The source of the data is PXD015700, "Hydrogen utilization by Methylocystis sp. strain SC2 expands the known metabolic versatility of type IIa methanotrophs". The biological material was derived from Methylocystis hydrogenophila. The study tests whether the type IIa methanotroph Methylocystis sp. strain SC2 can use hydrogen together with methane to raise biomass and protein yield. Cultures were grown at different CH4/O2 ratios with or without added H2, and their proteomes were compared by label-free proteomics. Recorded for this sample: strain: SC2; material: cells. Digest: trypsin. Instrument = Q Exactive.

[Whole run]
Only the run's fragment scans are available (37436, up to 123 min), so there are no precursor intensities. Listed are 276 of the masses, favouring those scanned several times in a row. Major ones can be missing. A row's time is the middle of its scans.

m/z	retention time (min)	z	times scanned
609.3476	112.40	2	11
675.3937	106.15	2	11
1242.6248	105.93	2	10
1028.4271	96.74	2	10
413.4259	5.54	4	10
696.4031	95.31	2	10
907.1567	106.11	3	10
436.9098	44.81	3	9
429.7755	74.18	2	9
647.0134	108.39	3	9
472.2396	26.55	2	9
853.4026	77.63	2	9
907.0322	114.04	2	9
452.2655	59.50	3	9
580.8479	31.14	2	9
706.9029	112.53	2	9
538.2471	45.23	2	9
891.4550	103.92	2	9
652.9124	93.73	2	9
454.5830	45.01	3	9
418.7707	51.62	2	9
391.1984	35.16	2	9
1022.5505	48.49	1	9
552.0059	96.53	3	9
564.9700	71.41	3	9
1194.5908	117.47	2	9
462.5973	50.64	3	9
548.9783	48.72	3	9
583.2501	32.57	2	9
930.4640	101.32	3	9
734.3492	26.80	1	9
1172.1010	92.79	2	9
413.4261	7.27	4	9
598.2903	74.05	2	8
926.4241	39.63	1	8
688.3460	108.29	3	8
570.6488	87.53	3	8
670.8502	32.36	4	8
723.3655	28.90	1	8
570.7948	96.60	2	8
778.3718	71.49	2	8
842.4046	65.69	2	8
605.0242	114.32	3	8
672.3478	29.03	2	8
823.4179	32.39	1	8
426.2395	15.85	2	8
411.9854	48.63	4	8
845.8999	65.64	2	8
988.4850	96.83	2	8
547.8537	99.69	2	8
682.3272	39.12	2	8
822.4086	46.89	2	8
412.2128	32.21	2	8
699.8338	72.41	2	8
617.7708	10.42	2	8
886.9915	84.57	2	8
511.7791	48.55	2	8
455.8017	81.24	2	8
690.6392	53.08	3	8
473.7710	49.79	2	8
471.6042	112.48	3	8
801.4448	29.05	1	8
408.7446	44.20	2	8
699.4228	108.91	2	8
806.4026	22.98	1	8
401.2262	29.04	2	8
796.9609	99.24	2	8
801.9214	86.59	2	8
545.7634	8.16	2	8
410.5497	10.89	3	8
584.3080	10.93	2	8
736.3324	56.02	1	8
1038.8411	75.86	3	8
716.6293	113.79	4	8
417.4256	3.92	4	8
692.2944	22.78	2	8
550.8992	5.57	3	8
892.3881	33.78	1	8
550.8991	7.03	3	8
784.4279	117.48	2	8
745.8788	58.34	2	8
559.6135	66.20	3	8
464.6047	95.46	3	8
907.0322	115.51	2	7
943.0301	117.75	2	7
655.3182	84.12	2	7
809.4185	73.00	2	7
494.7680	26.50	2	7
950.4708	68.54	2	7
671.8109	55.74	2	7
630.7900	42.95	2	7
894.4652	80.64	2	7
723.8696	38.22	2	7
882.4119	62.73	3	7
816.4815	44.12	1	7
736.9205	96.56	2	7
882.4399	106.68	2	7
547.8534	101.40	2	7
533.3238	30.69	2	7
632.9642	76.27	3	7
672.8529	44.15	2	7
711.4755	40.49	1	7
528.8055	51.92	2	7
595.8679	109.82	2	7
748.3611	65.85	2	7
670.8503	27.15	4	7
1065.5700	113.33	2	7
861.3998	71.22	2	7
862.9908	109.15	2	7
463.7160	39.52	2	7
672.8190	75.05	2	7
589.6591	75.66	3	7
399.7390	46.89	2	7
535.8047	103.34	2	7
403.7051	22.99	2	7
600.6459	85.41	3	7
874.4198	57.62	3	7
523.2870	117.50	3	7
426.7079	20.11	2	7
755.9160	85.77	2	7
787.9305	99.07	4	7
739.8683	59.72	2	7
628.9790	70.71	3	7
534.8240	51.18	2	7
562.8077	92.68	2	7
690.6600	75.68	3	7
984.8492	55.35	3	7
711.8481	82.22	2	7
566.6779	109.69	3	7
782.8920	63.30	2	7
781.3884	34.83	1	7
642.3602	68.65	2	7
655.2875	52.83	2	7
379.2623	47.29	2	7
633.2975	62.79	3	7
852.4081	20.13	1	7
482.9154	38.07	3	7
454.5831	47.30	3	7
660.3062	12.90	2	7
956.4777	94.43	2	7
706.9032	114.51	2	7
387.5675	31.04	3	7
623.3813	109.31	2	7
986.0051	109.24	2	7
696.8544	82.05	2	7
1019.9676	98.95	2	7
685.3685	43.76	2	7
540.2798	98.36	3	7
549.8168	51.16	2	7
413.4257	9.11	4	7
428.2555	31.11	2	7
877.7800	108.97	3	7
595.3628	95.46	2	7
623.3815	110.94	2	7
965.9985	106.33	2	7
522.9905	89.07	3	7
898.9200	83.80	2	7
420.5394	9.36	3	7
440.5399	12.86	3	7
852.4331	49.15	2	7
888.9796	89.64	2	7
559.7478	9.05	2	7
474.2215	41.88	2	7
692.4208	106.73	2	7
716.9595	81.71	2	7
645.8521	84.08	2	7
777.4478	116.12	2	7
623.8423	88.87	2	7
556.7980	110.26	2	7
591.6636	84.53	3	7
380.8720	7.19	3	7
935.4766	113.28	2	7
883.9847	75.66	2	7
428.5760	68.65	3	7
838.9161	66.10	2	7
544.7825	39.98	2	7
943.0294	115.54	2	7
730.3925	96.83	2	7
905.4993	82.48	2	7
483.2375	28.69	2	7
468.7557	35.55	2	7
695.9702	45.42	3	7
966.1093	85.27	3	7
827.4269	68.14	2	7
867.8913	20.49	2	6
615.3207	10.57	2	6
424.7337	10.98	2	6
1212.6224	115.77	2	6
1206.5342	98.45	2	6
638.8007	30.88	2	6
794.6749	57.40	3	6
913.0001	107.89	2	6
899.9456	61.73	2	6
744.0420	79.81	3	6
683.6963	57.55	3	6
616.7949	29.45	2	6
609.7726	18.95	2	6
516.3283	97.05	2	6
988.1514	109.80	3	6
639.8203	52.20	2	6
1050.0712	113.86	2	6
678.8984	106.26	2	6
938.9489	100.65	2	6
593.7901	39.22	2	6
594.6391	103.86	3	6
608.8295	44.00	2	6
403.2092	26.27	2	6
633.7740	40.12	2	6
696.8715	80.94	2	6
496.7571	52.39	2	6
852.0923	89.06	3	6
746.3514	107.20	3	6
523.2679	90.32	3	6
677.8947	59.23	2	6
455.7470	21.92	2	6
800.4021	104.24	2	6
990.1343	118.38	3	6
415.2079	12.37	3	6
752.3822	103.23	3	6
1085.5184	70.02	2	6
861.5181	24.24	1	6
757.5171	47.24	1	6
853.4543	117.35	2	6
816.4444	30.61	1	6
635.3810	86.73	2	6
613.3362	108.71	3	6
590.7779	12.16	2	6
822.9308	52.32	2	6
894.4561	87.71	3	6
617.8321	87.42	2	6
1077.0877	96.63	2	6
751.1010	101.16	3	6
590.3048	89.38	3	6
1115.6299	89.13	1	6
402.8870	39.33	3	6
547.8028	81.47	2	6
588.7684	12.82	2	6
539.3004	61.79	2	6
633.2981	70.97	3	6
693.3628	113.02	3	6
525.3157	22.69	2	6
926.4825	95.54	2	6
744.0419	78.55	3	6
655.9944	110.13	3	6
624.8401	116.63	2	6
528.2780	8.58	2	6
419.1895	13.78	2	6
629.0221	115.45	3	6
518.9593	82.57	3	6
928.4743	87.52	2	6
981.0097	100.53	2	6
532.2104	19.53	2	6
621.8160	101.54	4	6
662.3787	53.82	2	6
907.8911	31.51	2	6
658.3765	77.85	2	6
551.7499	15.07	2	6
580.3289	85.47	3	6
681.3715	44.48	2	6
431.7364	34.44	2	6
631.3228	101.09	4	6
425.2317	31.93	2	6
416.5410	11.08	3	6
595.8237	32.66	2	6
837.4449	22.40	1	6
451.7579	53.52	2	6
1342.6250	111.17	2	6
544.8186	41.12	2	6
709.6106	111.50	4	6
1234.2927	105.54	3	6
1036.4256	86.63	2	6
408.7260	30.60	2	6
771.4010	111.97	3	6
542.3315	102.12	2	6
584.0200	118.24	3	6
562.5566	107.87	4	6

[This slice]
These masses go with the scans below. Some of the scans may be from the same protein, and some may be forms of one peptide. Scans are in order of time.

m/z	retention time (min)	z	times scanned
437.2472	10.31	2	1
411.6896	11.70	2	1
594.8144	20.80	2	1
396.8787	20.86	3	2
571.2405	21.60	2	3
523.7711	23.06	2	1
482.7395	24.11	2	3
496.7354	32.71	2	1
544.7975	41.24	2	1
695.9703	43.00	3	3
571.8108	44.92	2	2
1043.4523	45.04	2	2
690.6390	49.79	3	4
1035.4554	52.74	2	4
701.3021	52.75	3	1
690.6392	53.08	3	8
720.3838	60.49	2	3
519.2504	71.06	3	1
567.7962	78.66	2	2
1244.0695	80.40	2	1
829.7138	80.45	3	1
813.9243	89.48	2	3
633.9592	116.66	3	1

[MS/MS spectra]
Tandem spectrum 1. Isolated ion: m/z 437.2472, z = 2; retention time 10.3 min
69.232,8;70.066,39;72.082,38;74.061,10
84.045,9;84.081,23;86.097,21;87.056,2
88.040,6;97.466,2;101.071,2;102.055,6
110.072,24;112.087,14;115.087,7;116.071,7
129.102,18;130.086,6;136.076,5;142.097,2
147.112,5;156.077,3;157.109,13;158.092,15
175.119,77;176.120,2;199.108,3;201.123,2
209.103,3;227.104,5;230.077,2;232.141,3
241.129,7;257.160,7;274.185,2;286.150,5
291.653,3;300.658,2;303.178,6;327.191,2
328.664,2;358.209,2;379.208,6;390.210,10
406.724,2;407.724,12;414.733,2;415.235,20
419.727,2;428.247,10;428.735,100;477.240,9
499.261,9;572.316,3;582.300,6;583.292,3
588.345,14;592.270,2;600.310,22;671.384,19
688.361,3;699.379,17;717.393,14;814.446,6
Fragment assignments:
y1: 175.119
y2: 274.185
y6: 588.345
y7: 717.393
b2: 286.150
b5: 499.261
b6: 600.310
b6^2: 300.658
b7: 699.379
y1-H2O: 157.109
y1-NH3: 158.092
y2-NH3: 257.160
y3-NH3: 358.209
b5-H2O^2: 241.129
b6-H2O: 582.300
b6-H2O^2: 291.653
a6: 572.316
a7: 671.384
prec-H2O^2: 428.247
prec-NH3^2: 428.735
VT internal: 201.123
V immonium: 72.082
T immonium: 74.061
E-H2O immonium: 84.045
E immonium: 102.055
R-NH3 immonium: 112.087
Best match: REGGVTVR, probability 0.75
From: propionyl-CoA carboxylase (F7D13_03330, A0ABX6EE67, Methylocystis rosea), if the peptide is right

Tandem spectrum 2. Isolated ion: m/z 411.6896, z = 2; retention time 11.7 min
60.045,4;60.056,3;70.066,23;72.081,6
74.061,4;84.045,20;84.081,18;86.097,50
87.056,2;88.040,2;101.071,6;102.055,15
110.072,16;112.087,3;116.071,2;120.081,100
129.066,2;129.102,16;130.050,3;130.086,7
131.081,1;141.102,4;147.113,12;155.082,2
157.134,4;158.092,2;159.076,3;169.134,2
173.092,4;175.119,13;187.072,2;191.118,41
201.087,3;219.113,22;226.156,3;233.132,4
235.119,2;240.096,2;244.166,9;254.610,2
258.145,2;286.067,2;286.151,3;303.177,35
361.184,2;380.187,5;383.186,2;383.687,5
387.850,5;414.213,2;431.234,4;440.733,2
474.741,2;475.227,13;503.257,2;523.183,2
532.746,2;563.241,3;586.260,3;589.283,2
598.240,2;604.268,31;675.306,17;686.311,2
Fragment assignments:
y1: 175.119
y2: 303.177
y4: 475.227
y5: 604.268
y6: 675.306
b2: 219.113
y1-NH3: 158.092
y2-NH3: 286.151
y5-H2O: 586.260
a2: 191.118
EG-CO internal: 159.076
AE-CO internal: 173.092
EG internal: 187.072
AE internal: 201.087
E-H2O immonium: 84.045
D immonium: 88.040
Q immonium: 101.071
E immonium: 102.055
R-NH3 immonium: 112.087
F immonium: 120.081
Best match: FAEGDQR, probability 0.90
From: propionyl-CoA carboxylase (F7D13_03330, A0ABX6EE67, Methylocystis rosea)

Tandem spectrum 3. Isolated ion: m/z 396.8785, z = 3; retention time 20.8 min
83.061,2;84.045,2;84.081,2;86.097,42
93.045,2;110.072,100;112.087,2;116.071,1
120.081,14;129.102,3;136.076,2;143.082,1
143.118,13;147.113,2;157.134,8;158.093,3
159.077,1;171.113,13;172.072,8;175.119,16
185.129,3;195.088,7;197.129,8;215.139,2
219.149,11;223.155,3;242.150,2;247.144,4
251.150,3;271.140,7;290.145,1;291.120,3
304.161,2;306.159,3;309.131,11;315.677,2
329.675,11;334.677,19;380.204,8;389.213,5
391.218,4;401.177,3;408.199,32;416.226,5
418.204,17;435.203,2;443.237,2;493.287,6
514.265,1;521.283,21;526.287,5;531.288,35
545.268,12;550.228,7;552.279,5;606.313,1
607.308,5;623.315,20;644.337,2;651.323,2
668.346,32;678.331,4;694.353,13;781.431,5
Fragment assignments:
y1: 175.119
y2: 304.161
y3: 418.204
y4: 531.288
y5: 668.346
y5^2: 334.677
y6: 781.431
y6^2: 391.218
y9^2: 526.287
b2: 195.088
b3: 309.131
b4: 408.199
b5: 521.283
b6^2: 329.675
b8^2: 443.237
y1-NH3: 158.093
y3-NH3: 401.177
y4-NH3: 514.265
y5-NH3: 651.323
b3-H2O: 291.120
a4: 380.204
a5: 493.287
GN internal: 172.072
IH-CO internal: 223.155
IH internal: 251.150
GNV internal: 271.140
E-H2O immonium: 84.045
L/I immonium: 86.097
H immonium: 110.072
R-NH3 immonium: 112.087
Best match: HGNVIHLNER, probability 0.99
From: propionyl-CoA carboxylase (F7D13_03330, A0ABX6EE67, Methylocystis rosea)

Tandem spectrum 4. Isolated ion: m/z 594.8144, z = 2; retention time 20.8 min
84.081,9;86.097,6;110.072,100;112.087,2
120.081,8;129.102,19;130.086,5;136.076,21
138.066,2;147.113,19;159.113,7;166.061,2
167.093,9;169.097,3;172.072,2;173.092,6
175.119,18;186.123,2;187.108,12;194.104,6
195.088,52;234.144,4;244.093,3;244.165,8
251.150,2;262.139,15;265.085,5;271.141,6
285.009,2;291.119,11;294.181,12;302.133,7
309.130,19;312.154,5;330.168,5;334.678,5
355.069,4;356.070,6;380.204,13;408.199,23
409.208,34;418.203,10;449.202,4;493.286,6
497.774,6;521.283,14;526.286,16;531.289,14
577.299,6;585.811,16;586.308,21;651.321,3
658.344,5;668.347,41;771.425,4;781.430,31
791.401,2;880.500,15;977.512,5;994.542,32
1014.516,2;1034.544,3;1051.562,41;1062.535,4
Same neutral mass as scan 3, at another charge and at about the same time. Shared peaks include that scan's b5, y1, y3, y4, y5, y5^2, y6 and y9^2.
Fragment assignments:
y1: 175.119
y3: 418.203
y4: 531.289
y5: 668.347
y5^2: 334.678
y6: 781.430
y7: 880.500
y8: 994.542
y8^2: 497.774
y9: 1051.562
y9^2: 526.286
b2: 195.088
b3: 309.130
b4: 408.199
b5: 521.283
b6: 658.344
b7: 771.425
b9: 1014.516
y5-NH3: 651.321
y8-NH3: 977.512
y9-NH3: 1034.544
b3-H2O: 291.119
a2: 167.093
a4: 380.204
a5: 493.286
prec-H2O^2: 585.811
prec-NH3^2: 586.308
GN internal: 172.072
NE internal: 244.093
IH internal: 251.150
GNV internal: 271.141
L/I immonium: 86.097
H immonium: 110.072
R-NH3 immonium: 112.087
Best match: HGNVIHLNER, probability 0.99
From: propionyl-CoA carboxylase (F7D13_03330, A0ABX6EE67, Methylocystis rosea)

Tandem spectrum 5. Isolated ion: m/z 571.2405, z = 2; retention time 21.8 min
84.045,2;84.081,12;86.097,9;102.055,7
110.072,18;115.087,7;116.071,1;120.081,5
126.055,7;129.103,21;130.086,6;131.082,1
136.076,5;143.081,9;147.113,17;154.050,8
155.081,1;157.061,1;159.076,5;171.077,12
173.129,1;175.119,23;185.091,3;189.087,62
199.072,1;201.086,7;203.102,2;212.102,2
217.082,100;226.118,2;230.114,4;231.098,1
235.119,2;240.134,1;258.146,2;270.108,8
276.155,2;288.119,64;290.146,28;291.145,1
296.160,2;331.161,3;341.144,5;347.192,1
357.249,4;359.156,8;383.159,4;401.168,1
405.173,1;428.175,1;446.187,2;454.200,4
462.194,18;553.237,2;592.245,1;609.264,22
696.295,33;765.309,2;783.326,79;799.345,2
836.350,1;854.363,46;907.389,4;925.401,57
Fragment assignments:
y1: 175.119
y2: 290.146
y3: 405.173
y4: 462.194
y5: 609.264
y6: 696.295
y7: 783.326
y8: 854.363
y9: 925.401
b2: 217.082
b3: 288.119
b4: 359.156
b5: 446.187
y7-H2O: 765.309
y7-H2O^2: 383.159
y8-H2O: 836.350
y9-H2O: 907.389
y9-H2O^2: 454.200
b2-H2O: 199.072
b3-H2O: 270.108
b4-H2O: 341.144
b5-H2O: 428.175
a2: 189.087
a4: 331.161
AA-CO internal: 115.087
AS-CO internal: 131.082
AA internal: 143.081
AS internal: 159.076
EA internal: 201.086
AAS-H2O internal: 212.102
AAS internal: 230.114
E-H2O immonium: 84.045
E immonium: 102.055
F immonium: 120.081
Best match: SEAASSFGDDR, probability 0.99
From: propionyl-CoA carboxylase (F7D13_03330, A0ABX6EE67, Methylocystis rosea)

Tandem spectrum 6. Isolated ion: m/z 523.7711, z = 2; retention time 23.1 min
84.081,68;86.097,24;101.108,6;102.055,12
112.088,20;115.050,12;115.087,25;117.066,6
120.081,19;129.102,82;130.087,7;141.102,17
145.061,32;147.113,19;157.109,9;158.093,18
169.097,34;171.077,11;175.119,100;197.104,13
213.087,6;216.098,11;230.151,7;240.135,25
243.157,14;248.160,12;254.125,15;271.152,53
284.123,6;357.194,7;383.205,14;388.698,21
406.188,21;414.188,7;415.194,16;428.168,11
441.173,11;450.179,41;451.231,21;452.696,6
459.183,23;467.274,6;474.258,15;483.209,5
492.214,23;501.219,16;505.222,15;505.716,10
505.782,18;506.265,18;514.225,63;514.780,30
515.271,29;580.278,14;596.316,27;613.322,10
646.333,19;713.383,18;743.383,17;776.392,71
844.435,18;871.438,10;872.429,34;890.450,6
Fragment assignments:
y1: 175.119
y3: 451.231
y4: 580.278
y6: 776.392
y6^2: 388.698
b2: 115.050
b3: 271.152
b5: 467.274
b6: 596.316
b7: 743.383
b8: 872.429
y1-H2O: 157.109
y1-NH3: 158.093
b3-NH3: 254.125
a3: 243.157
a8: 844.435
E immonium: 102.055
R-NH3 immonium: 112.088
F immonium: 120.081
Best match: GGRPVEFER, probability 0.99
From: propionyl-CoA carboxylase (F7D13_03330, A0ABX6EE67, Methylocystis rosea)

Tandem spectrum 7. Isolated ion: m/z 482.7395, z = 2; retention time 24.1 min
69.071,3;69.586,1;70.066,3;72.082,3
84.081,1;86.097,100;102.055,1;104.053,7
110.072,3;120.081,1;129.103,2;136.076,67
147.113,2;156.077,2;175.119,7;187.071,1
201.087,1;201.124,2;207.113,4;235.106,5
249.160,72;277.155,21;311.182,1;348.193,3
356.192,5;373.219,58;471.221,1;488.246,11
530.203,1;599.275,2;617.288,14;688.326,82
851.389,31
Fragment assignments:
y1: 175.119
y3: 373.219
y4: 488.246
y5: 617.288
y6: 688.326
y7: 851.389
b2: 277.155
b3: 348.193
y3-NH3: 356.192
y4-NH3: 471.221
y5-H2O: 599.275
a2: 249.160
AE internal: 201.087
YA-CO internal: 207.113
YA internal: 235.106
P immonium: 70.066
L/I immonium: 86.097
E immonium: 102.055
Y immonium: 136.076
Best match: IYAEDPTR, probability 0.99
From: propionyl-CoA carboxylase (F7D13_03330, A0ABX6EE67, Methylocystis rosea)

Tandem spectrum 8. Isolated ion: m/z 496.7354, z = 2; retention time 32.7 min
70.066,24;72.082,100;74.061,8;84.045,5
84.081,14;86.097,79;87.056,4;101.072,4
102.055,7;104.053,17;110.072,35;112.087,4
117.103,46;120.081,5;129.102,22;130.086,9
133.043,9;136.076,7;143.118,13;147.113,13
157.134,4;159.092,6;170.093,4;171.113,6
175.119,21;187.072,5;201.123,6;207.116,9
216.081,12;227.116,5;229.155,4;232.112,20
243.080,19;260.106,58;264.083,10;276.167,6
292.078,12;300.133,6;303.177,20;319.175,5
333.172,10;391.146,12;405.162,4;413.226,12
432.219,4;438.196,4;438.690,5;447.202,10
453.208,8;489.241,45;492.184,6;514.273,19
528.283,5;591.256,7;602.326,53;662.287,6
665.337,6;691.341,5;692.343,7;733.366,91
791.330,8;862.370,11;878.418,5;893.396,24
Fragment assignments:
y1: 175.119
y2: 303.177
y3: 432.219
y4: 489.241
y5: 602.326
y6: 733.366
y7: 893.396
y7^2: 447.202
b2: 260.106
b3: 391.146
y7-H2O^2: 438.196
y7-NH3^2: 438.690
a2: 232.112
LG-CO internal: 143.118
LG internal: 171.113
GE internal: 187.072
C[Carbamidomethyl]M-CO internal: 264.083
C[Carbamidomethyl]M internal: 292.078
C[Carbamidomethyl]ML internal: 405.162
V immonium: 72.082
E-H2O immonium: 84.045
L/I immonium: 86.097
Q immonium: 101.072
E immonium: 102.055
M immonium: 104.053
R-NH3 immonium: 112.087
C(cam) immonium: 133.043
Best match: VC[Carbamidomethyl]MLGEQR, probability 0.99
From: a variant or close relative of propionyl-CoA carboxylase (F7D13_03330, A0ABX6EE67, Methylocystis rosea)

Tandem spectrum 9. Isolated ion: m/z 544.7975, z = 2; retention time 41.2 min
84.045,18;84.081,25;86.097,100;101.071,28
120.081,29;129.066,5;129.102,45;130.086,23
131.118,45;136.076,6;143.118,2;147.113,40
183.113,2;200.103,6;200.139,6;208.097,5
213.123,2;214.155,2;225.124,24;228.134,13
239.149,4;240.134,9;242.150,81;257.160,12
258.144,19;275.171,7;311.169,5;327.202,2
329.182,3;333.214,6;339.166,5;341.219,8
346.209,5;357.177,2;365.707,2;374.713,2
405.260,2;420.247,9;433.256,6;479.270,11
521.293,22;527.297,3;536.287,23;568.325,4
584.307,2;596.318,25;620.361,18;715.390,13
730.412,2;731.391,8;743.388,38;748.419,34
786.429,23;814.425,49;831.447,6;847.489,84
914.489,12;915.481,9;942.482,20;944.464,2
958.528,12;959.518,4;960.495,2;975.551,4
Fragment assignments:
y1: 147.113
y2: 275.171
y3: 346.209
b3: 433.256
b4: 596.318
b5: 743.388
b6: 814.425
b7: 942.482
y1-H2O: 129.102
y1-NH3: 130.086
y2-H2O: 257.160
y2-NH3: 258.144
y3-NH3: 329.182
a3: 405.260
a4: 568.325
a5: 715.390
a6: 786.429
a7: 914.489
prec-NH3^2: 536.287
Q-NH3 immonium: 84.045
K-NH3 immonium: 84.081
L/I immonium: 86.097
Q immonium: 101.071
F immonium: 120.081
Y immonium: 136.076
Best match: RYLYFAQK, probability 0.98
From: Rubrerythrin (EHO51_08140, A0A3G8M4X7, Methylocystis rosea)
Probable co-eluting peptide: LQVQVTSSVK (2+, m/z 544.82): b2 242.150, y3 333.214, b3 341.219, y4 420.247, y5 521.293, y6 620.361, y7 748.419, y8 847.489, y9 975.551

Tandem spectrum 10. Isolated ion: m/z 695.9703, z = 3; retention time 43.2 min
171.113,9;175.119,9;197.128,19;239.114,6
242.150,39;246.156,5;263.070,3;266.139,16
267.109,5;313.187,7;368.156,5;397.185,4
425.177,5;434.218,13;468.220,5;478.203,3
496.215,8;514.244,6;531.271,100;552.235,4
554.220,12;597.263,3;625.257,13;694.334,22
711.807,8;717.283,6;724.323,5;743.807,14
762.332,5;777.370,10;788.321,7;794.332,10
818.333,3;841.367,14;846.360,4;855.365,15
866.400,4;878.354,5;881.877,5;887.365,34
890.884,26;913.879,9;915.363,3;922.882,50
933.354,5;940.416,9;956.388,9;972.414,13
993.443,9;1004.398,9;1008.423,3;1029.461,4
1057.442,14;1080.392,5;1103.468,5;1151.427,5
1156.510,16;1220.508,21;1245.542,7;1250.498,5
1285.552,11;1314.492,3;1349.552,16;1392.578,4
Fragment assignments:
y1: 175.119
y2: 246.156
y4: 434.218
y5: 531.271
y5^2: 266.139
y6: 694.334
y7: 841.367
y8: 956.388
y9: 1057.442
y10: 1220.508
y11: 1349.552
y12^2: 743.807
y13^2: 794.332
y15^2: 887.365
y16^2: 922.882
y17^2: 972.414
b3: 242.150
b4: 313.187
b9: 866.400
b10: 1029.461
b12: 1245.542
b13: 1392.578
b16^2: 855.365
y5-NH3: 514.244
y7-CH4SO: 777.370
y9-CH4SO: 993.443
y10-CH4SO: 1156.510
y11-CH4SO: 1285.552
y12-CH4SO^2: 711.807
y13-CH4SO^2: 762.332
y15-H2O^2: 878.354
y16-CH4SO^2: 890.884
y16-H2O^2: 913.879
y17-CH4SO^2: 940.416
b16-H2O^2: 846.360
AV internal: 171.113
TH internal: 239.114
DM[Oxidation] internal: 263.070
HE internal: 267.109
ETH internal: 368.156
GETH internal: 425.177
Best match: AAVAGETHEYTDM[Oxidation]YPGMAR, probability 0.99
From: Rubrerythrin (EHO51_08140, A0A3G8M4X7, Methylocystis rosea)

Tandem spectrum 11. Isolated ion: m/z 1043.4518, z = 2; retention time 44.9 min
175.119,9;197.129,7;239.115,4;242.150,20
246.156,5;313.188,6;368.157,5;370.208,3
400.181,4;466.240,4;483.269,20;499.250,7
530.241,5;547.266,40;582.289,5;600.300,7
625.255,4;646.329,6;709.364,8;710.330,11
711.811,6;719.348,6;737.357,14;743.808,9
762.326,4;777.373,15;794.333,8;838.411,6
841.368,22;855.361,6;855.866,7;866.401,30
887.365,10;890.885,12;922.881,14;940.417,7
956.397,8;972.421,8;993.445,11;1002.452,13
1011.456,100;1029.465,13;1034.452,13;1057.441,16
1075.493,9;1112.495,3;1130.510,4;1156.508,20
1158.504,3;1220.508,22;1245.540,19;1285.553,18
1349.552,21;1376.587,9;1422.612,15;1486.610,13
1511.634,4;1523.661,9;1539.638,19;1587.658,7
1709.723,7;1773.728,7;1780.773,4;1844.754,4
Same neutral mass as scan 10, at another charge, but 2 min later. A modification may sit on another residue here, which would move the fragments between the two sites. Shared peaks include that scan's y9, y10, y11, y12^2, y13^2, y15^2, y16^2 and y17^2.
Fragment assignments:
y1: 175.119
y2: 246.156
y5: 547.266
y6: 710.330
y7: 841.368
y8: 956.397
y9: 1057.441
y10: 1220.508
y11: 1349.552
y12: 1486.610
y12^2: 743.808
y13: 1587.658
y13^2: 794.333
y15: 1773.728
y15^2: 887.365
y16: 1844.754
y16^2: 922.881
y17^2: 972.421
b3: 242.150
b4: 313.188
b5: 370.208
b6: 499.250
b7: 600.300
b8: 737.357
b9: 866.401
b10: 1029.465
b11: 1130.510
b12: 1245.540
b13: 1376.587
b14: 1539.638
y5-CH4SO: 483.269
y5-NH3: 530.241
y6-CH4SO: 646.329
y7-CH4SO: 777.373
y9-CH4SO: 993.445
y10-CH4SO: 1156.508
y11-CH4SO: 1285.553
y12-CH4SO: 1422.612
y12-CH4SO^2: 711.811
y13-CH4SO: 1523.661
y15-CH4SO: 1709.723
y15-CH4SO^2: 855.361
y16-CH4SO^2: 890.885
y17-CH4SO^2: 940.417
b7-H2O: 582.289
b8-H2O: 719.348
b10-H2O: 1011.456
b11-H2O: 1112.495
a8: 709.364
a9: 838.411
prec-H2O^2: 1034.452
TH internal: 239.115
ETH internal: 368.157
y15-CH4SO^2 M+1: 855.866
Best match: AAVAGETHEYTDMYPGM[Oxidation]AR, probability 0.95; alternatively AAVAGETHEYTDMYP[Oxidation]GMAR, probability 0.05
The doubt is over which residue is modified.
From: Rubrerythrin (EHO51_08140, A0A3G8M4X7, Methylocystis rosea)

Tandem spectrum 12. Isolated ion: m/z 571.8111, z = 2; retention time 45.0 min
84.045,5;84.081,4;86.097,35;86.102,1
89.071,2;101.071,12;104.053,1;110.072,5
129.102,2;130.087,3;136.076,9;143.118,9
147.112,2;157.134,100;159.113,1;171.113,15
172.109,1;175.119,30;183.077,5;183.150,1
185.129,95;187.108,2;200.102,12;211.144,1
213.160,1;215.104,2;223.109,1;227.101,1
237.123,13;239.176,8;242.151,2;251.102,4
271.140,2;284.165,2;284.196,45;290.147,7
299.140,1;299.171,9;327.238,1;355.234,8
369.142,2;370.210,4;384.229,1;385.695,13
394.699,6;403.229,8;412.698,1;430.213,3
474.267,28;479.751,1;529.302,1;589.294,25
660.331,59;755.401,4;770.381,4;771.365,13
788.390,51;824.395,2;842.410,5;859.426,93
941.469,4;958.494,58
Fragment assignments:
y1: 175.119
y2: 290.147
y3: 403.229
y4: 474.267
y5: 589.294
y6: 660.331
y7: 788.390
y7^2: 394.699
y8: 859.426
y8^2: 430.213
y9: 958.494
y9^2: 479.751
b2: 185.129
b3: 284.196
b4: 355.234
y7-H2O: 770.381
y7-NH3: 771.365
y7-H2O^2: 385.695
y9-NH3: 941.469
a2: 157.134
a4: 327.238
VA-CO internal: 143.118
VA internal: 171.113
AQ-CO internal: 172.109
AQ internal: 200.102
IV internal: 213.160
AQA internal: 271.140
VAQ internal: 299.171
VAQA internal: 370.210
Q-NH3 immonium: 84.045
L/I immonium: 86.097
Q immonium: 101.071
Best match: AIVAQADALDR, probability 0.99
From: propionyl-CoA carboxylase (F7D13_03330, A0ABX6EE67, Methylocystis rosea)

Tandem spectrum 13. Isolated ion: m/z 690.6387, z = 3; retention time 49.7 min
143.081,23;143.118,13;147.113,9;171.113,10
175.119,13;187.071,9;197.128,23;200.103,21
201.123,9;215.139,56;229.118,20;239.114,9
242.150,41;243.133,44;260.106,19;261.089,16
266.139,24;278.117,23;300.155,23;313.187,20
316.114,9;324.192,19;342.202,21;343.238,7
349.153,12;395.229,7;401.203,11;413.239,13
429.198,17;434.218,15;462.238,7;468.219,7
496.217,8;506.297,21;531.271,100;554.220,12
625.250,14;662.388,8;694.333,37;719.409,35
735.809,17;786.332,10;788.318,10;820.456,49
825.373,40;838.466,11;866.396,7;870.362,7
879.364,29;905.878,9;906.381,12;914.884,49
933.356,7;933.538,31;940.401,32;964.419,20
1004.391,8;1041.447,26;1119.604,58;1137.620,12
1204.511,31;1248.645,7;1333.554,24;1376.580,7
Relative to scan 11, this peptide measures about 15.99 Da lighter. Recurring here: scan 11's b3, b4, b9, b13 and y1. Moved by the same mass: scan 11's y5 to 531.271, y6 to 694.333, y7 to 825.373, y8 to 940.401, y9 to 1041.447.
Fragment assignments:
y1: 175.119
y4: 434.218
y5: 531.271
y5^2: 266.139
y6: 694.333
y7: 825.373
y8: 940.401
y9: 1041.447
y10: 1204.511
y11: 1333.554
y12^2: 735.809
y13^2: 786.332
y15^2: 879.364
y16^2: 914.884
y17^2: 964.419
b2: 143.081
b3: 242.150
b4: 313.187
b9: 866.396
b13: 1376.580
y15-H2O^2: 870.362
y16-H2O^2: 905.878
AV-CO internal: 143.118
AV internal: 171.113
GE internal: 187.071
TH internal: 239.114
GMA internal: 260.106
y16-H2O^2 M+1: 906.381
Best match: AAVAGETHEYTDMYPGMAR, probability 0.99
From: Rubrerythrin (EHO51_08140, A0A3G8M4X7, Methylocystis rosea)
Probable co-eluting peptide: LEGELTGGVYTLK (2+, m/z 690.37): y1 147.113, b2 243.133, b3 300.155, b4 429.198, y8 838.466, y11 1137.620

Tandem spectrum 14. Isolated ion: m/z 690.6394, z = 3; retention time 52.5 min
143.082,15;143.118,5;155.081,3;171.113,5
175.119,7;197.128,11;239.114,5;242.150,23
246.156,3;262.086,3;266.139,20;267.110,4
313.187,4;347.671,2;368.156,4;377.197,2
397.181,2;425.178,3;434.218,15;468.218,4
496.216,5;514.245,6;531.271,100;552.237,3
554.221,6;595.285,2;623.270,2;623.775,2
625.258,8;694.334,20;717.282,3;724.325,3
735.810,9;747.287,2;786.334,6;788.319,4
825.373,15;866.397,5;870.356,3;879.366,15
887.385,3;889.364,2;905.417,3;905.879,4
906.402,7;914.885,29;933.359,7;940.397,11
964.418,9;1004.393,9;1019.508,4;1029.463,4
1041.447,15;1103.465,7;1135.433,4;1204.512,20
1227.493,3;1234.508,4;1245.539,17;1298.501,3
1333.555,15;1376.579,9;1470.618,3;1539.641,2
Same precursor as scan 13, but 3 min later. Shared peaks include that scan's y9, y10, y11, y12^2, y13^2, y15^2, y16^2 and y17^2.
Fragment assignments:
y1: 175.119
y2: 246.156
y3: 377.197
y4: 434.218
y5: 531.271
y5^2: 266.139
y6: 694.334
y6^2: 347.671
y7: 825.373
y8: 940.397
y9: 1041.447
y10: 1204.512
y11: 1333.555
y12: 1470.618
y12^2: 735.810
y13^2: 786.334
y15^2: 879.366
y16^2: 914.885
y17^2: 964.418
b2: 143.082
b3: 242.150
b4: 313.187
b9: 866.397
b10: 1029.463
b12: 1245.539
b12^2: 623.270
b13: 1376.579
b14: 1539.641
y5-NH3: 514.245
y15-H2O^2: 870.356
y16-H2O^2: 905.879
AV-CO internal: 143.118
PG internal: 155.081
AV internal: 171.113
TH internal: 239.114
HE internal: 267.110
ETH internal: 368.156
GETH internal: 425.178
b12^2 M+1: 623.775
Best match: AAVAGETHEYTDMYPGMAR, probability 0.99
From: Rubrerythrin (EHO51_08140, A0A3G8M4X7, Methylocystis rosea)

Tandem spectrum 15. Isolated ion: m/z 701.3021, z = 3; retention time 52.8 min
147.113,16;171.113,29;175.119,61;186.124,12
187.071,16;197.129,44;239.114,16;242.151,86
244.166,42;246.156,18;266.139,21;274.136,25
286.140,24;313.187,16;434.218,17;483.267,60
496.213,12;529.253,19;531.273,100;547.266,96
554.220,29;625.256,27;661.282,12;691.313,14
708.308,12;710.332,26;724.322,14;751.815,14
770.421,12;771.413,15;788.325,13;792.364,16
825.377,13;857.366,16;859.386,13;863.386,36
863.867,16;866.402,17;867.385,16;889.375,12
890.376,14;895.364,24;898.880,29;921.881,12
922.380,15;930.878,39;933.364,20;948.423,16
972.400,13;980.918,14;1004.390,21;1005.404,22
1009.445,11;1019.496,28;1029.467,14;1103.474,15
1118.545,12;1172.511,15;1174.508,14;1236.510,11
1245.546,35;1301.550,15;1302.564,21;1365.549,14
Compared with scan 10, the neutral mass is about 16.00 Da heavier. Recurring here: scan 10's b3, b4, b9, b10, b12, y1 and y2. Moved by the same mass, divided by the ion's charge: that scan's y5 to 547.266, y5^2 to 274.136, y6 to 710.332, y7 to 857.366, y8 to 972.400.
Fragment assignments:
y1: 175.119
y2: 246.156
y5: 547.266
y5^2: 274.136
y6: 710.332
y7: 857.366
y8: 972.400
y10: 1236.510
y11: 1365.549
y12^2: 751.815
y15^2: 895.364
y16^2: 930.878
b3: 242.151
b4: 313.187
b9: 866.402
b10: 1029.467
b12: 1245.546
y5-CH4SO: 483.267
y9-CH4SO: 1009.445
y10-CH4SO: 1172.511
y11-CH4SO: 1301.550
y16-CH4SO^2: 898.880
y16-H2O^2: 921.881
y16-H2O^2 M+1: 922.380
y11-CH4SO M+1: 1302.564
Best match: AAVAGETHEYTDM[Oxidation]YPGM[Oxidation]AR, probability 0.80; alternatively AAVAGETHEYTDM[Oxidation]YP[Oxidation]GMAR, probability 0.15
The doubt is over which residue is modified.
From: Rubrerythrin (EHO51_08140, A0A3G8M4X7, Methylocystis rosea)

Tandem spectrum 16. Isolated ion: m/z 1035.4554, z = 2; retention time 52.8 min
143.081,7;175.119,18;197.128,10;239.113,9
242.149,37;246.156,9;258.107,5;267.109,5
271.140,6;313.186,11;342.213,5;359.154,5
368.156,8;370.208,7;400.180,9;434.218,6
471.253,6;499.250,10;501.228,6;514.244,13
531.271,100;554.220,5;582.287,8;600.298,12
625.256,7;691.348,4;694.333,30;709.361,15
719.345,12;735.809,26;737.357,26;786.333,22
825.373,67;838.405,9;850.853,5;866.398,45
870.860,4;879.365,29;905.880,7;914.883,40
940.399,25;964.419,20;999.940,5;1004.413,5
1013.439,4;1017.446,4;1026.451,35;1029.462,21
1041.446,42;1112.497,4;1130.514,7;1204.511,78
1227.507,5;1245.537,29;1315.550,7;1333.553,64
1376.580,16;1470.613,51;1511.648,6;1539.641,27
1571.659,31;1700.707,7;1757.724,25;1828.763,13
Same neutral mass as scan 14, at another charge and at about the same time. Shared peaks include scan 14's y10, y11, y12, y12^2, y13^2, y15^2, y16^2 and y17^2.
Fragment assignments:
y1: 175.119
y2: 246.156
y4: 434.218
y5: 531.271
y6: 694.333
y7: 825.373
y8: 940.399
y9: 1041.446
y10: 1204.511
y11: 1333.553
y12: 1470.613
y12^2: 735.809
y13: 1571.659
y13^2: 786.333
y14: 1700.707
y14^2: 850.853
y15: 1757.724
y15^2: 879.365
y16: 1828.763
y16^2: 914.883
y17^2: 964.419
y18^2: 999.940
b2: 143.081
b3: 242.149
b4: 313.186
b5: 370.208
b6: 499.250
b7: 600.298
b8: 737.357
b9: 866.398
b10: 1029.462
b11: 1130.514
b12: 1245.537
b13: 1376.580
b14: 1539.641
y5-NH3: 514.244
y11-H2O: 1315.550
y15-NH3^2: 870.860
y16-H2O^2: 905.880
b7-H2O: 582.287
b8-H2O: 719.345
b11-H2O: 1112.497
a5: 342.213
a6: 471.253
a8: 709.361
a9: 838.405
a14: 1511.648
prec-H2O^2: 1026.451
TH internal: 239.113
AGE internal: 258.107
HE internal: 267.109
AGET internal: 359.154
ETH internal: 368.156
Best match: AAVAGETHEYTDMYPGMAR, probability 0.99
From: Rubrerythrin (EHO51_08140, A0A3G8M4X7, Methylocystis rosea)

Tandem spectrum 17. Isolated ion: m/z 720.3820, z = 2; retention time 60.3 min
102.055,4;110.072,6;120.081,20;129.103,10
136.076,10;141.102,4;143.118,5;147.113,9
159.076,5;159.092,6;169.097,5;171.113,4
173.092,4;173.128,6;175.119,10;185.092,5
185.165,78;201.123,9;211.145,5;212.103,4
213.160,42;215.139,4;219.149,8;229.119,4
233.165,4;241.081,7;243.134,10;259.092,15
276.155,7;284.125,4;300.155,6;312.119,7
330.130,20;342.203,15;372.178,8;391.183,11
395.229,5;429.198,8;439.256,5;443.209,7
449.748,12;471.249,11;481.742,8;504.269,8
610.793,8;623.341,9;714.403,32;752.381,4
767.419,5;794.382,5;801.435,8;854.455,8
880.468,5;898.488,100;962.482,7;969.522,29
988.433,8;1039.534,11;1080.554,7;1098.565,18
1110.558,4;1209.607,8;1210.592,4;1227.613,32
Fragment assignments:
y1: 147.113
y2: 276.155
y3: 391.183
y4: 504.269
y6: 714.403
y7: 801.435
y8: 898.488
y8^2: 449.748
y9: 969.522
y10: 1098.565
y11: 1227.613
b2: 213.160
b3: 342.203
b4: 471.249
y1-H2O: 129.103
y8-H2O: 880.468
y10-H2O: 1080.554
y11-H2O: 1209.607
y11-NH3: 1210.592
a2: 185.165
AP-CO internal: 141.102
AP internal: 169.097
PS internal: 185.092
LD-CO internal: 201.123
PL internal: 211.145
IE-CO internal: 215.139
LD internal: 229.119
EE-H2O internal: 241.081
IE internal: 243.134
EE internal: 259.092
EEA-H2O internal: 312.119
EEA internal: 330.130
IEE internal: 372.178
PSPL internal: 395.229
PLLD internal: 439.256
PSPLLD internal: 623.341
E immonium: 102.055
Best match: VIEEAPSPLLDEK, probability 0.99
From: propionyl-CoA carboxylase (F7D13_03330, A0ABX6EE67, Methylocystis rosea)

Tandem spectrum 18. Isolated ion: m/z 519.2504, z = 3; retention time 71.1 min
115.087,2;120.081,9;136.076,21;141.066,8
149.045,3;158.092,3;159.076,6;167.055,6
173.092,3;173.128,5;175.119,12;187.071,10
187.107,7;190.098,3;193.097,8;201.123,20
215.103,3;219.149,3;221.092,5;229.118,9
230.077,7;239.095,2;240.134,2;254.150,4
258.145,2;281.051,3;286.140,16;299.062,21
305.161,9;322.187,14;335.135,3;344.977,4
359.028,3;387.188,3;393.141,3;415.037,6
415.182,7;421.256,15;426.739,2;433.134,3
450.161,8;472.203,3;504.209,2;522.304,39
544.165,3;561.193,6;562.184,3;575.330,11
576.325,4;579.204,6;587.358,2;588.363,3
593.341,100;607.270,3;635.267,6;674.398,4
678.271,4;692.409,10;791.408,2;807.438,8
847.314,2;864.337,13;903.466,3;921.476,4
Fragment assignments:
y1: 175.119
y2: 322.187
y3: 421.256
y4: 522.304
y5: 593.341
y6: 692.409
y7: 807.438
y8: 921.476
b2: 187.071
b3: 286.140
b4: 415.182
b5: 472.203
b6: 635.267
b8: 864.337
y1-NH3: 158.092
y2-NH3: 305.161
y5-H2O: 575.330
y6-H2O: 674.398
y8-H2O: 903.466
b8-NH3: 847.314
a2: 159.076
a3: 258.145
a4: 387.188
a6: 607.270
AT internal: 173.092
TV-CO internal: 173.128
DV-CO internal: 187.107
GY-CO internal: 193.097
TV internal: 201.123
DV internal: 215.103
GY internal: 221.092
VE internal: 229.118
ND internal: 230.077
GYN internal: 335.135
YND internal: 393.141
GYND internal: 450.161
F immonium: 120.081
Y immonium: 136.076
Best match: ADVEGYNDVATVFR, probability 0.99
From: Rubrerythrin (EHO51_08140, A0A3G8M4X7, Methylocystis rosea)

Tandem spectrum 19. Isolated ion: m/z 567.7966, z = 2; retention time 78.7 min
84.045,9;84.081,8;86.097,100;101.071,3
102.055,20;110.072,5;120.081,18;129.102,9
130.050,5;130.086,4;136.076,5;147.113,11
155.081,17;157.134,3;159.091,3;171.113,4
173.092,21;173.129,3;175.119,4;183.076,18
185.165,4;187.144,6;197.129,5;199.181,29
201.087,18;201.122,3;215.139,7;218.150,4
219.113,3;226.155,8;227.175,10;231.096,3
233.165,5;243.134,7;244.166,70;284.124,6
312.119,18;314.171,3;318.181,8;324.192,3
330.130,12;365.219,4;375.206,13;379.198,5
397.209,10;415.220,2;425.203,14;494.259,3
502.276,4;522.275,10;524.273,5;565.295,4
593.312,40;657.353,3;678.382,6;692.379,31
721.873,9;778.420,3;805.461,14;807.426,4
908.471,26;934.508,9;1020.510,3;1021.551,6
Fragment assignments:
y1: 147.113
y2: 244.166
y3: 375.206
y4: 522.275
y5: 593.312
y6: 692.379
y7: 805.461
y8: 934.508
b2: 201.087
b3: 330.130
y1-H2O: 129.102
y1-NH3: 130.086
y2-H2O: 226.155
b2-H2O: 183.076
b3-H2O: 312.119
b4-H2O: 425.203
b5-H2O: 524.273
a1: 102.055
a2: 173.092
VA internal: 171.113
EL-CO internal: 215.139
AF internal: 219.113
EL internal: 243.134
AEL internal: 314.171
VAF internal: 318.181
E-H2O immonium: 84.045
K-NH3 immonium: 84.081
L/I immonium: 86.097
F immonium: 120.081
Best match: EAELVAFMPK, probability 0.99
From: propionyl-CoA carboxylase (F7D13_03330, A0ABX6EE67, Methylocystis rosea)

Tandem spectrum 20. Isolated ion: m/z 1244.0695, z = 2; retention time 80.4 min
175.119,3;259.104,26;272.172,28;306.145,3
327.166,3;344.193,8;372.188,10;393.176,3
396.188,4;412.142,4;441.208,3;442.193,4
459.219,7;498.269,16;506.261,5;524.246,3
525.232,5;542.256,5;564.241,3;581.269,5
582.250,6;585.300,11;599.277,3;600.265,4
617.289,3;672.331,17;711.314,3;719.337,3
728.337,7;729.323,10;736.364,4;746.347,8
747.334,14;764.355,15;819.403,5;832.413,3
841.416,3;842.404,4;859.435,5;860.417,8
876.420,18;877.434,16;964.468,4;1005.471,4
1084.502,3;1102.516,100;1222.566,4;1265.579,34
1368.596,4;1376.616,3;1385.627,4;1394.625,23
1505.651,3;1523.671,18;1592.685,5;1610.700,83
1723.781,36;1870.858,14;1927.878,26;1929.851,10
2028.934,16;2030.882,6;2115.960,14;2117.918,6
Fragment assignments:
y1: 175.119
y2: 272.172
y4: 498.269
y5: 585.300
y6: 672.331
y7: 819.403
y8: 876.420
y9: 1005.471
y10: 1102.516
y11: 1265.579
y12: 1394.625
y13: 1523.671
y14: 1610.700
y15: 1723.781
y16: 1870.858
y17: 1927.878
y18: 2028.934
y19: 2115.960
b3: 259.104
b4: 372.188
b5: 459.219
b7: 617.289
b8: 764.355
b9: 877.434
b10: 964.468
b12: 1222.566
b13: 1385.627
y10-H2O: 1084.502
y12-H2O: 1376.616
y13-H2O: 1505.651
y14-H2O: 1592.685
b5-H2O: 441.208
b5-NH3: 442.193
b6-H2O: 542.256
b7-H2O: 599.277
b7-NH3: 600.265
b8-H2O: 746.347
b8-NH3: 747.334
b9-H2O: 859.435
b9-NH3: 860.417
b13-NH3: 1368.596
a4: 344.193
a8: 736.364
TGF internal: 306.145
STGF internal: 393.176
Best match: SGNLSTGFISEEYPEGFSSPEPR, probability 0.99
From: propionyl-CoA carboxylase (F7D13_03330, A0ABX6EE67, Methylocystis rosea)

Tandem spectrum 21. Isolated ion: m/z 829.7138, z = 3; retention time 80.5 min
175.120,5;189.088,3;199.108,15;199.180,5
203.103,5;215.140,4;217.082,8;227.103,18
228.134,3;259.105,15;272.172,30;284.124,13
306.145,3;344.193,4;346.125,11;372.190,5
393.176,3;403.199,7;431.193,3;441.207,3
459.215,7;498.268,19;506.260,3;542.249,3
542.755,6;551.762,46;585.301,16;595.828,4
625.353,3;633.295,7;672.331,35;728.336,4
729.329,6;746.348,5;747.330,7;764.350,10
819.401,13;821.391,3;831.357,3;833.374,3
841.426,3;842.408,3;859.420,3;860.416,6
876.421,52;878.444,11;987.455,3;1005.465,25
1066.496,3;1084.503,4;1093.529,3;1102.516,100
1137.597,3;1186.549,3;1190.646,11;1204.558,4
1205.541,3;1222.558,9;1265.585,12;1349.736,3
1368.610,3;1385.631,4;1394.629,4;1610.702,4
The same neutral mass as scan 20, at another charge and at about the same time. Shared peaks include scan 20's y6, y7, y8, y9, y10, y11, y12 and y14.
Fragment assignments:
y1: 175.120
y2: 272.172
y4: 498.268
y5: 585.301
y6: 672.331
y7: 819.401
y8: 876.421
y9: 1005.465
y10: 1102.516
y10^2: 551.762
y11: 1265.585
y11^2: 633.295
y12: 1394.629
y14: 1610.702
b3: 259.105
b4: 372.190
b8: 764.350
b11: 1093.529
b12: 1222.558
b13: 1385.631
y9-H2O: 987.455
y10-H2O: 1084.503
y10-H2O^2: 542.755
b5-H2O: 441.207
b8-H2O: 746.348
b8-NH3: 747.330
b9-NH3: 860.416
b12-H2O: 1204.558
b12-NH3: 1205.541
b13-NH3: 1368.610
a4: 344.193
ST internal: 189.088
PE-CO internal: 199.108
SE internal: 217.082
PE internal: 227.103
NL internal: 228.134
PEG internal: 284.124
TGF internal: 306.145
SEE internal: 346.125
STGF internal: 393.176
PEGF internal: 431.193
Best match: SGNLSTGFISEEYPEGFSSPEPR, probability 0.99
From: propionyl-CoA carboxylase (F7D13_03330, A0ABX6EE67, Methylocystis rosea)

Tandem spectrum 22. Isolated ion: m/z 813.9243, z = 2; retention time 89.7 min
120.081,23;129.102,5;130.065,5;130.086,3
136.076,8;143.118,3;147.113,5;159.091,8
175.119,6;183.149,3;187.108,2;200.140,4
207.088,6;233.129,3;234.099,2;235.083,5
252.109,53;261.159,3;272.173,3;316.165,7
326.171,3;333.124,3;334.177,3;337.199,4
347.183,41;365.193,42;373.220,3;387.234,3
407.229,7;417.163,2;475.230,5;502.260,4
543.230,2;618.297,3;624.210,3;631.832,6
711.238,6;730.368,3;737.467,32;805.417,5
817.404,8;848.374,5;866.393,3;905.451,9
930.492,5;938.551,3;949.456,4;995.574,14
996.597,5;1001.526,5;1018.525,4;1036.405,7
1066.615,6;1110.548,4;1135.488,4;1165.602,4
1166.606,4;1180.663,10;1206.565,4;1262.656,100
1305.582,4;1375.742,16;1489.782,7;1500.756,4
Fragment assignments:
y1: 175.119
y2: 272.173
y5: 618.297
y8: 905.451
y10: 1165.602
y11: 1262.656
y11^2: 631.832
y12: 1375.742
y13: 1489.782
b2: 252.109
b3: 365.193
b2-H2O: 234.099
b2-NH3: 235.083
b3-H2O: 347.183
a3: 337.199
prec-NH3^2: 805.417
FL internal: 261.159
F immonium: 120.081
y10 M+1: 1166.606
Best match: HNIPFLSSLMQSPR, probability 0.99
From: propionyl-CoA carboxylase (F7D13_03330, A0ABX6EE67, Methylocystis rosea)

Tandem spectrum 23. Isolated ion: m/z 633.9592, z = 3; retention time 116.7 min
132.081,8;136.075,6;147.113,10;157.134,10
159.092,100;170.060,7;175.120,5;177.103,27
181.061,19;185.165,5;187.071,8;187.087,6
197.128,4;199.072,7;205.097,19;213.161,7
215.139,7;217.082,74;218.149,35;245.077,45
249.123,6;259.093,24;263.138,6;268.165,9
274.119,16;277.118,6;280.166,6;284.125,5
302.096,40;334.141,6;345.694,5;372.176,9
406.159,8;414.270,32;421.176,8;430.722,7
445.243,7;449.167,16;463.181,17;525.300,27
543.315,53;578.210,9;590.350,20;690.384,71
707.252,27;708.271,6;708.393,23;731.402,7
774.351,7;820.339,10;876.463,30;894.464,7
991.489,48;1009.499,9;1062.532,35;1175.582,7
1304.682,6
Fragment assignments:
y1: 147.113
y2: 218.149
y6: 708.393
y7: 894.464
y8: 1009.499
b2: 245.077
b3: 302.096
b4: 449.167
b5: 578.210
b6: 707.252
b7: 820.339
y4-H2O: 414.270
y5-H2O: 543.315
y6-H2O: 690.384
y6-H2O^2: 345.694
y7-H2O: 876.463
y8-H2O: 991.489
y9-H2O: 1062.532
a2: 217.082
GF-CO internal: 177.103
EG internal: 187.071
TL-H2O internal: 197.128
GF internal: 205.097
TL internal: 215.139
FE-CO internal: 249.123
EE internal: 259.093
FE internal: 277.118
EGF internal: 334.141
EEI internal: 372.176
FEE internal: 406.159
EGFE internal: 463.181
W immonium: 159.092
Best match: DEGFEEIADWFETLAK, probability 0.99
From: Rubrerythrin (EHO51_08140, A0A3G8M4X7, Methylocystis rosea)

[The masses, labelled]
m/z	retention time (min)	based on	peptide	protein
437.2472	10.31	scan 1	REGGVTVR (uncertain)	propionyl-CoA carboxylase (A0ABX6EE67), if the peptide is right
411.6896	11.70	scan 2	FAEGDQR	propionyl-CoA carboxylase (A0ABX6EE67)
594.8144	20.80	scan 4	HGNVIHLNER	propionyl-CoA carboxylase (A0ABX6EE67)
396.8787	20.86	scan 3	HGNVIHLNER	propionyl-CoA carboxylase (A0ABX6EE67)
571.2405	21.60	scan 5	SEAASSFGDDR	propionyl-CoA carboxylase (A0ABX6EE67)
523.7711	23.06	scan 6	GGRPVEFER	propionyl-CoA carboxylase (A0ABX6EE67)
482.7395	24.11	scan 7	IYAEDPTR	propionyl-CoA carboxylase (A0ABX6EE67)
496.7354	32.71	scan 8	VC[Carbamidomethyl]MLGEQR	a variant or close relative of propionyl-CoA carboxylase (A0ABX6EE67)
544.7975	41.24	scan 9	RYLYFAQK	Rubrerythrin (A0A3G8M4X7)
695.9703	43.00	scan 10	AAVAGETHEYTDM[Oxidation]YPGMAR	Rubrerythrin (A0A3G8M4X7)
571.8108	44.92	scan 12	AIVAQADALDR	propionyl-CoA carboxylase (A0ABX6EE67)
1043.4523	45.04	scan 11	AAVAGETHEYTDMYPGM[Oxidation]AR (site uncertain)	Rubrerythrin (A0A3G8M4X7)
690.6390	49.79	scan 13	AAVAGETHEYTDMYPGMAR	Rubrerythrin (A0A3G8M4X7)
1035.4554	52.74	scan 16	AAVAGETHEYTDMYPGMAR	Rubrerythrin (A0A3G8M4X7)
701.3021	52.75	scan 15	AAVAGETHEYTDM[Oxidation]YPGM[Oxidation]AR (site uncertain)	Rubrerythrin (A0A3G8M4X7)
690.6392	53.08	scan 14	AAVAGETHEYTDMYPGMAR	Rubrerythrin (A0A3G8M4X7)
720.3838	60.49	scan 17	VIEEAPSPLLDEK	propionyl-CoA carboxylase (A0ABX6EE67)
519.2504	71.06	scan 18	ADVEGYNDVATVFR	Rubrerythrin (A0A3G8M4X7)
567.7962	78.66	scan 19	EAELVAFMPK	propionyl-CoA carboxylase (A0ABX6EE67)
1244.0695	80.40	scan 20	SGNLSTGFISEEYPEGFSSPEPR	propionyl-CoA carboxylase (A0ABX6EE67)
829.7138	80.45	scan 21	SGNLSTGFISEEYPEGFSSPEPR	propionyl-CoA carboxylase (A0ABX6EE67)
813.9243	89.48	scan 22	HNIPFLSSLMQSPR	propionyl-CoA carboxylase (A0ABX6EE67)
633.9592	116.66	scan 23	DEGFEEIADWFETLAK	Rubrerythrin (A0A3G8M4X7)

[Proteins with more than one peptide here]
- Scans 2, 3, 4, 5, 6, 7, 8, 12, 17, 19, 20, 21 and 22: 11 peptides of propionyl-CoA carboxylase (F7D13_03330, A0ABX6EE67, Methylocystis rosea) or of its close relatives. Scan 1 may belong here too.
- Scans 9, 10, 11, 13, 14, 15, 16, 18 and 23: 4 peptides of Rubrerythrin (EHO51_08140, A0A3G8M4X7, Methylocystis rosea). These scans cover residues 26-47, 85-103 and 107-122 of its 139 residues.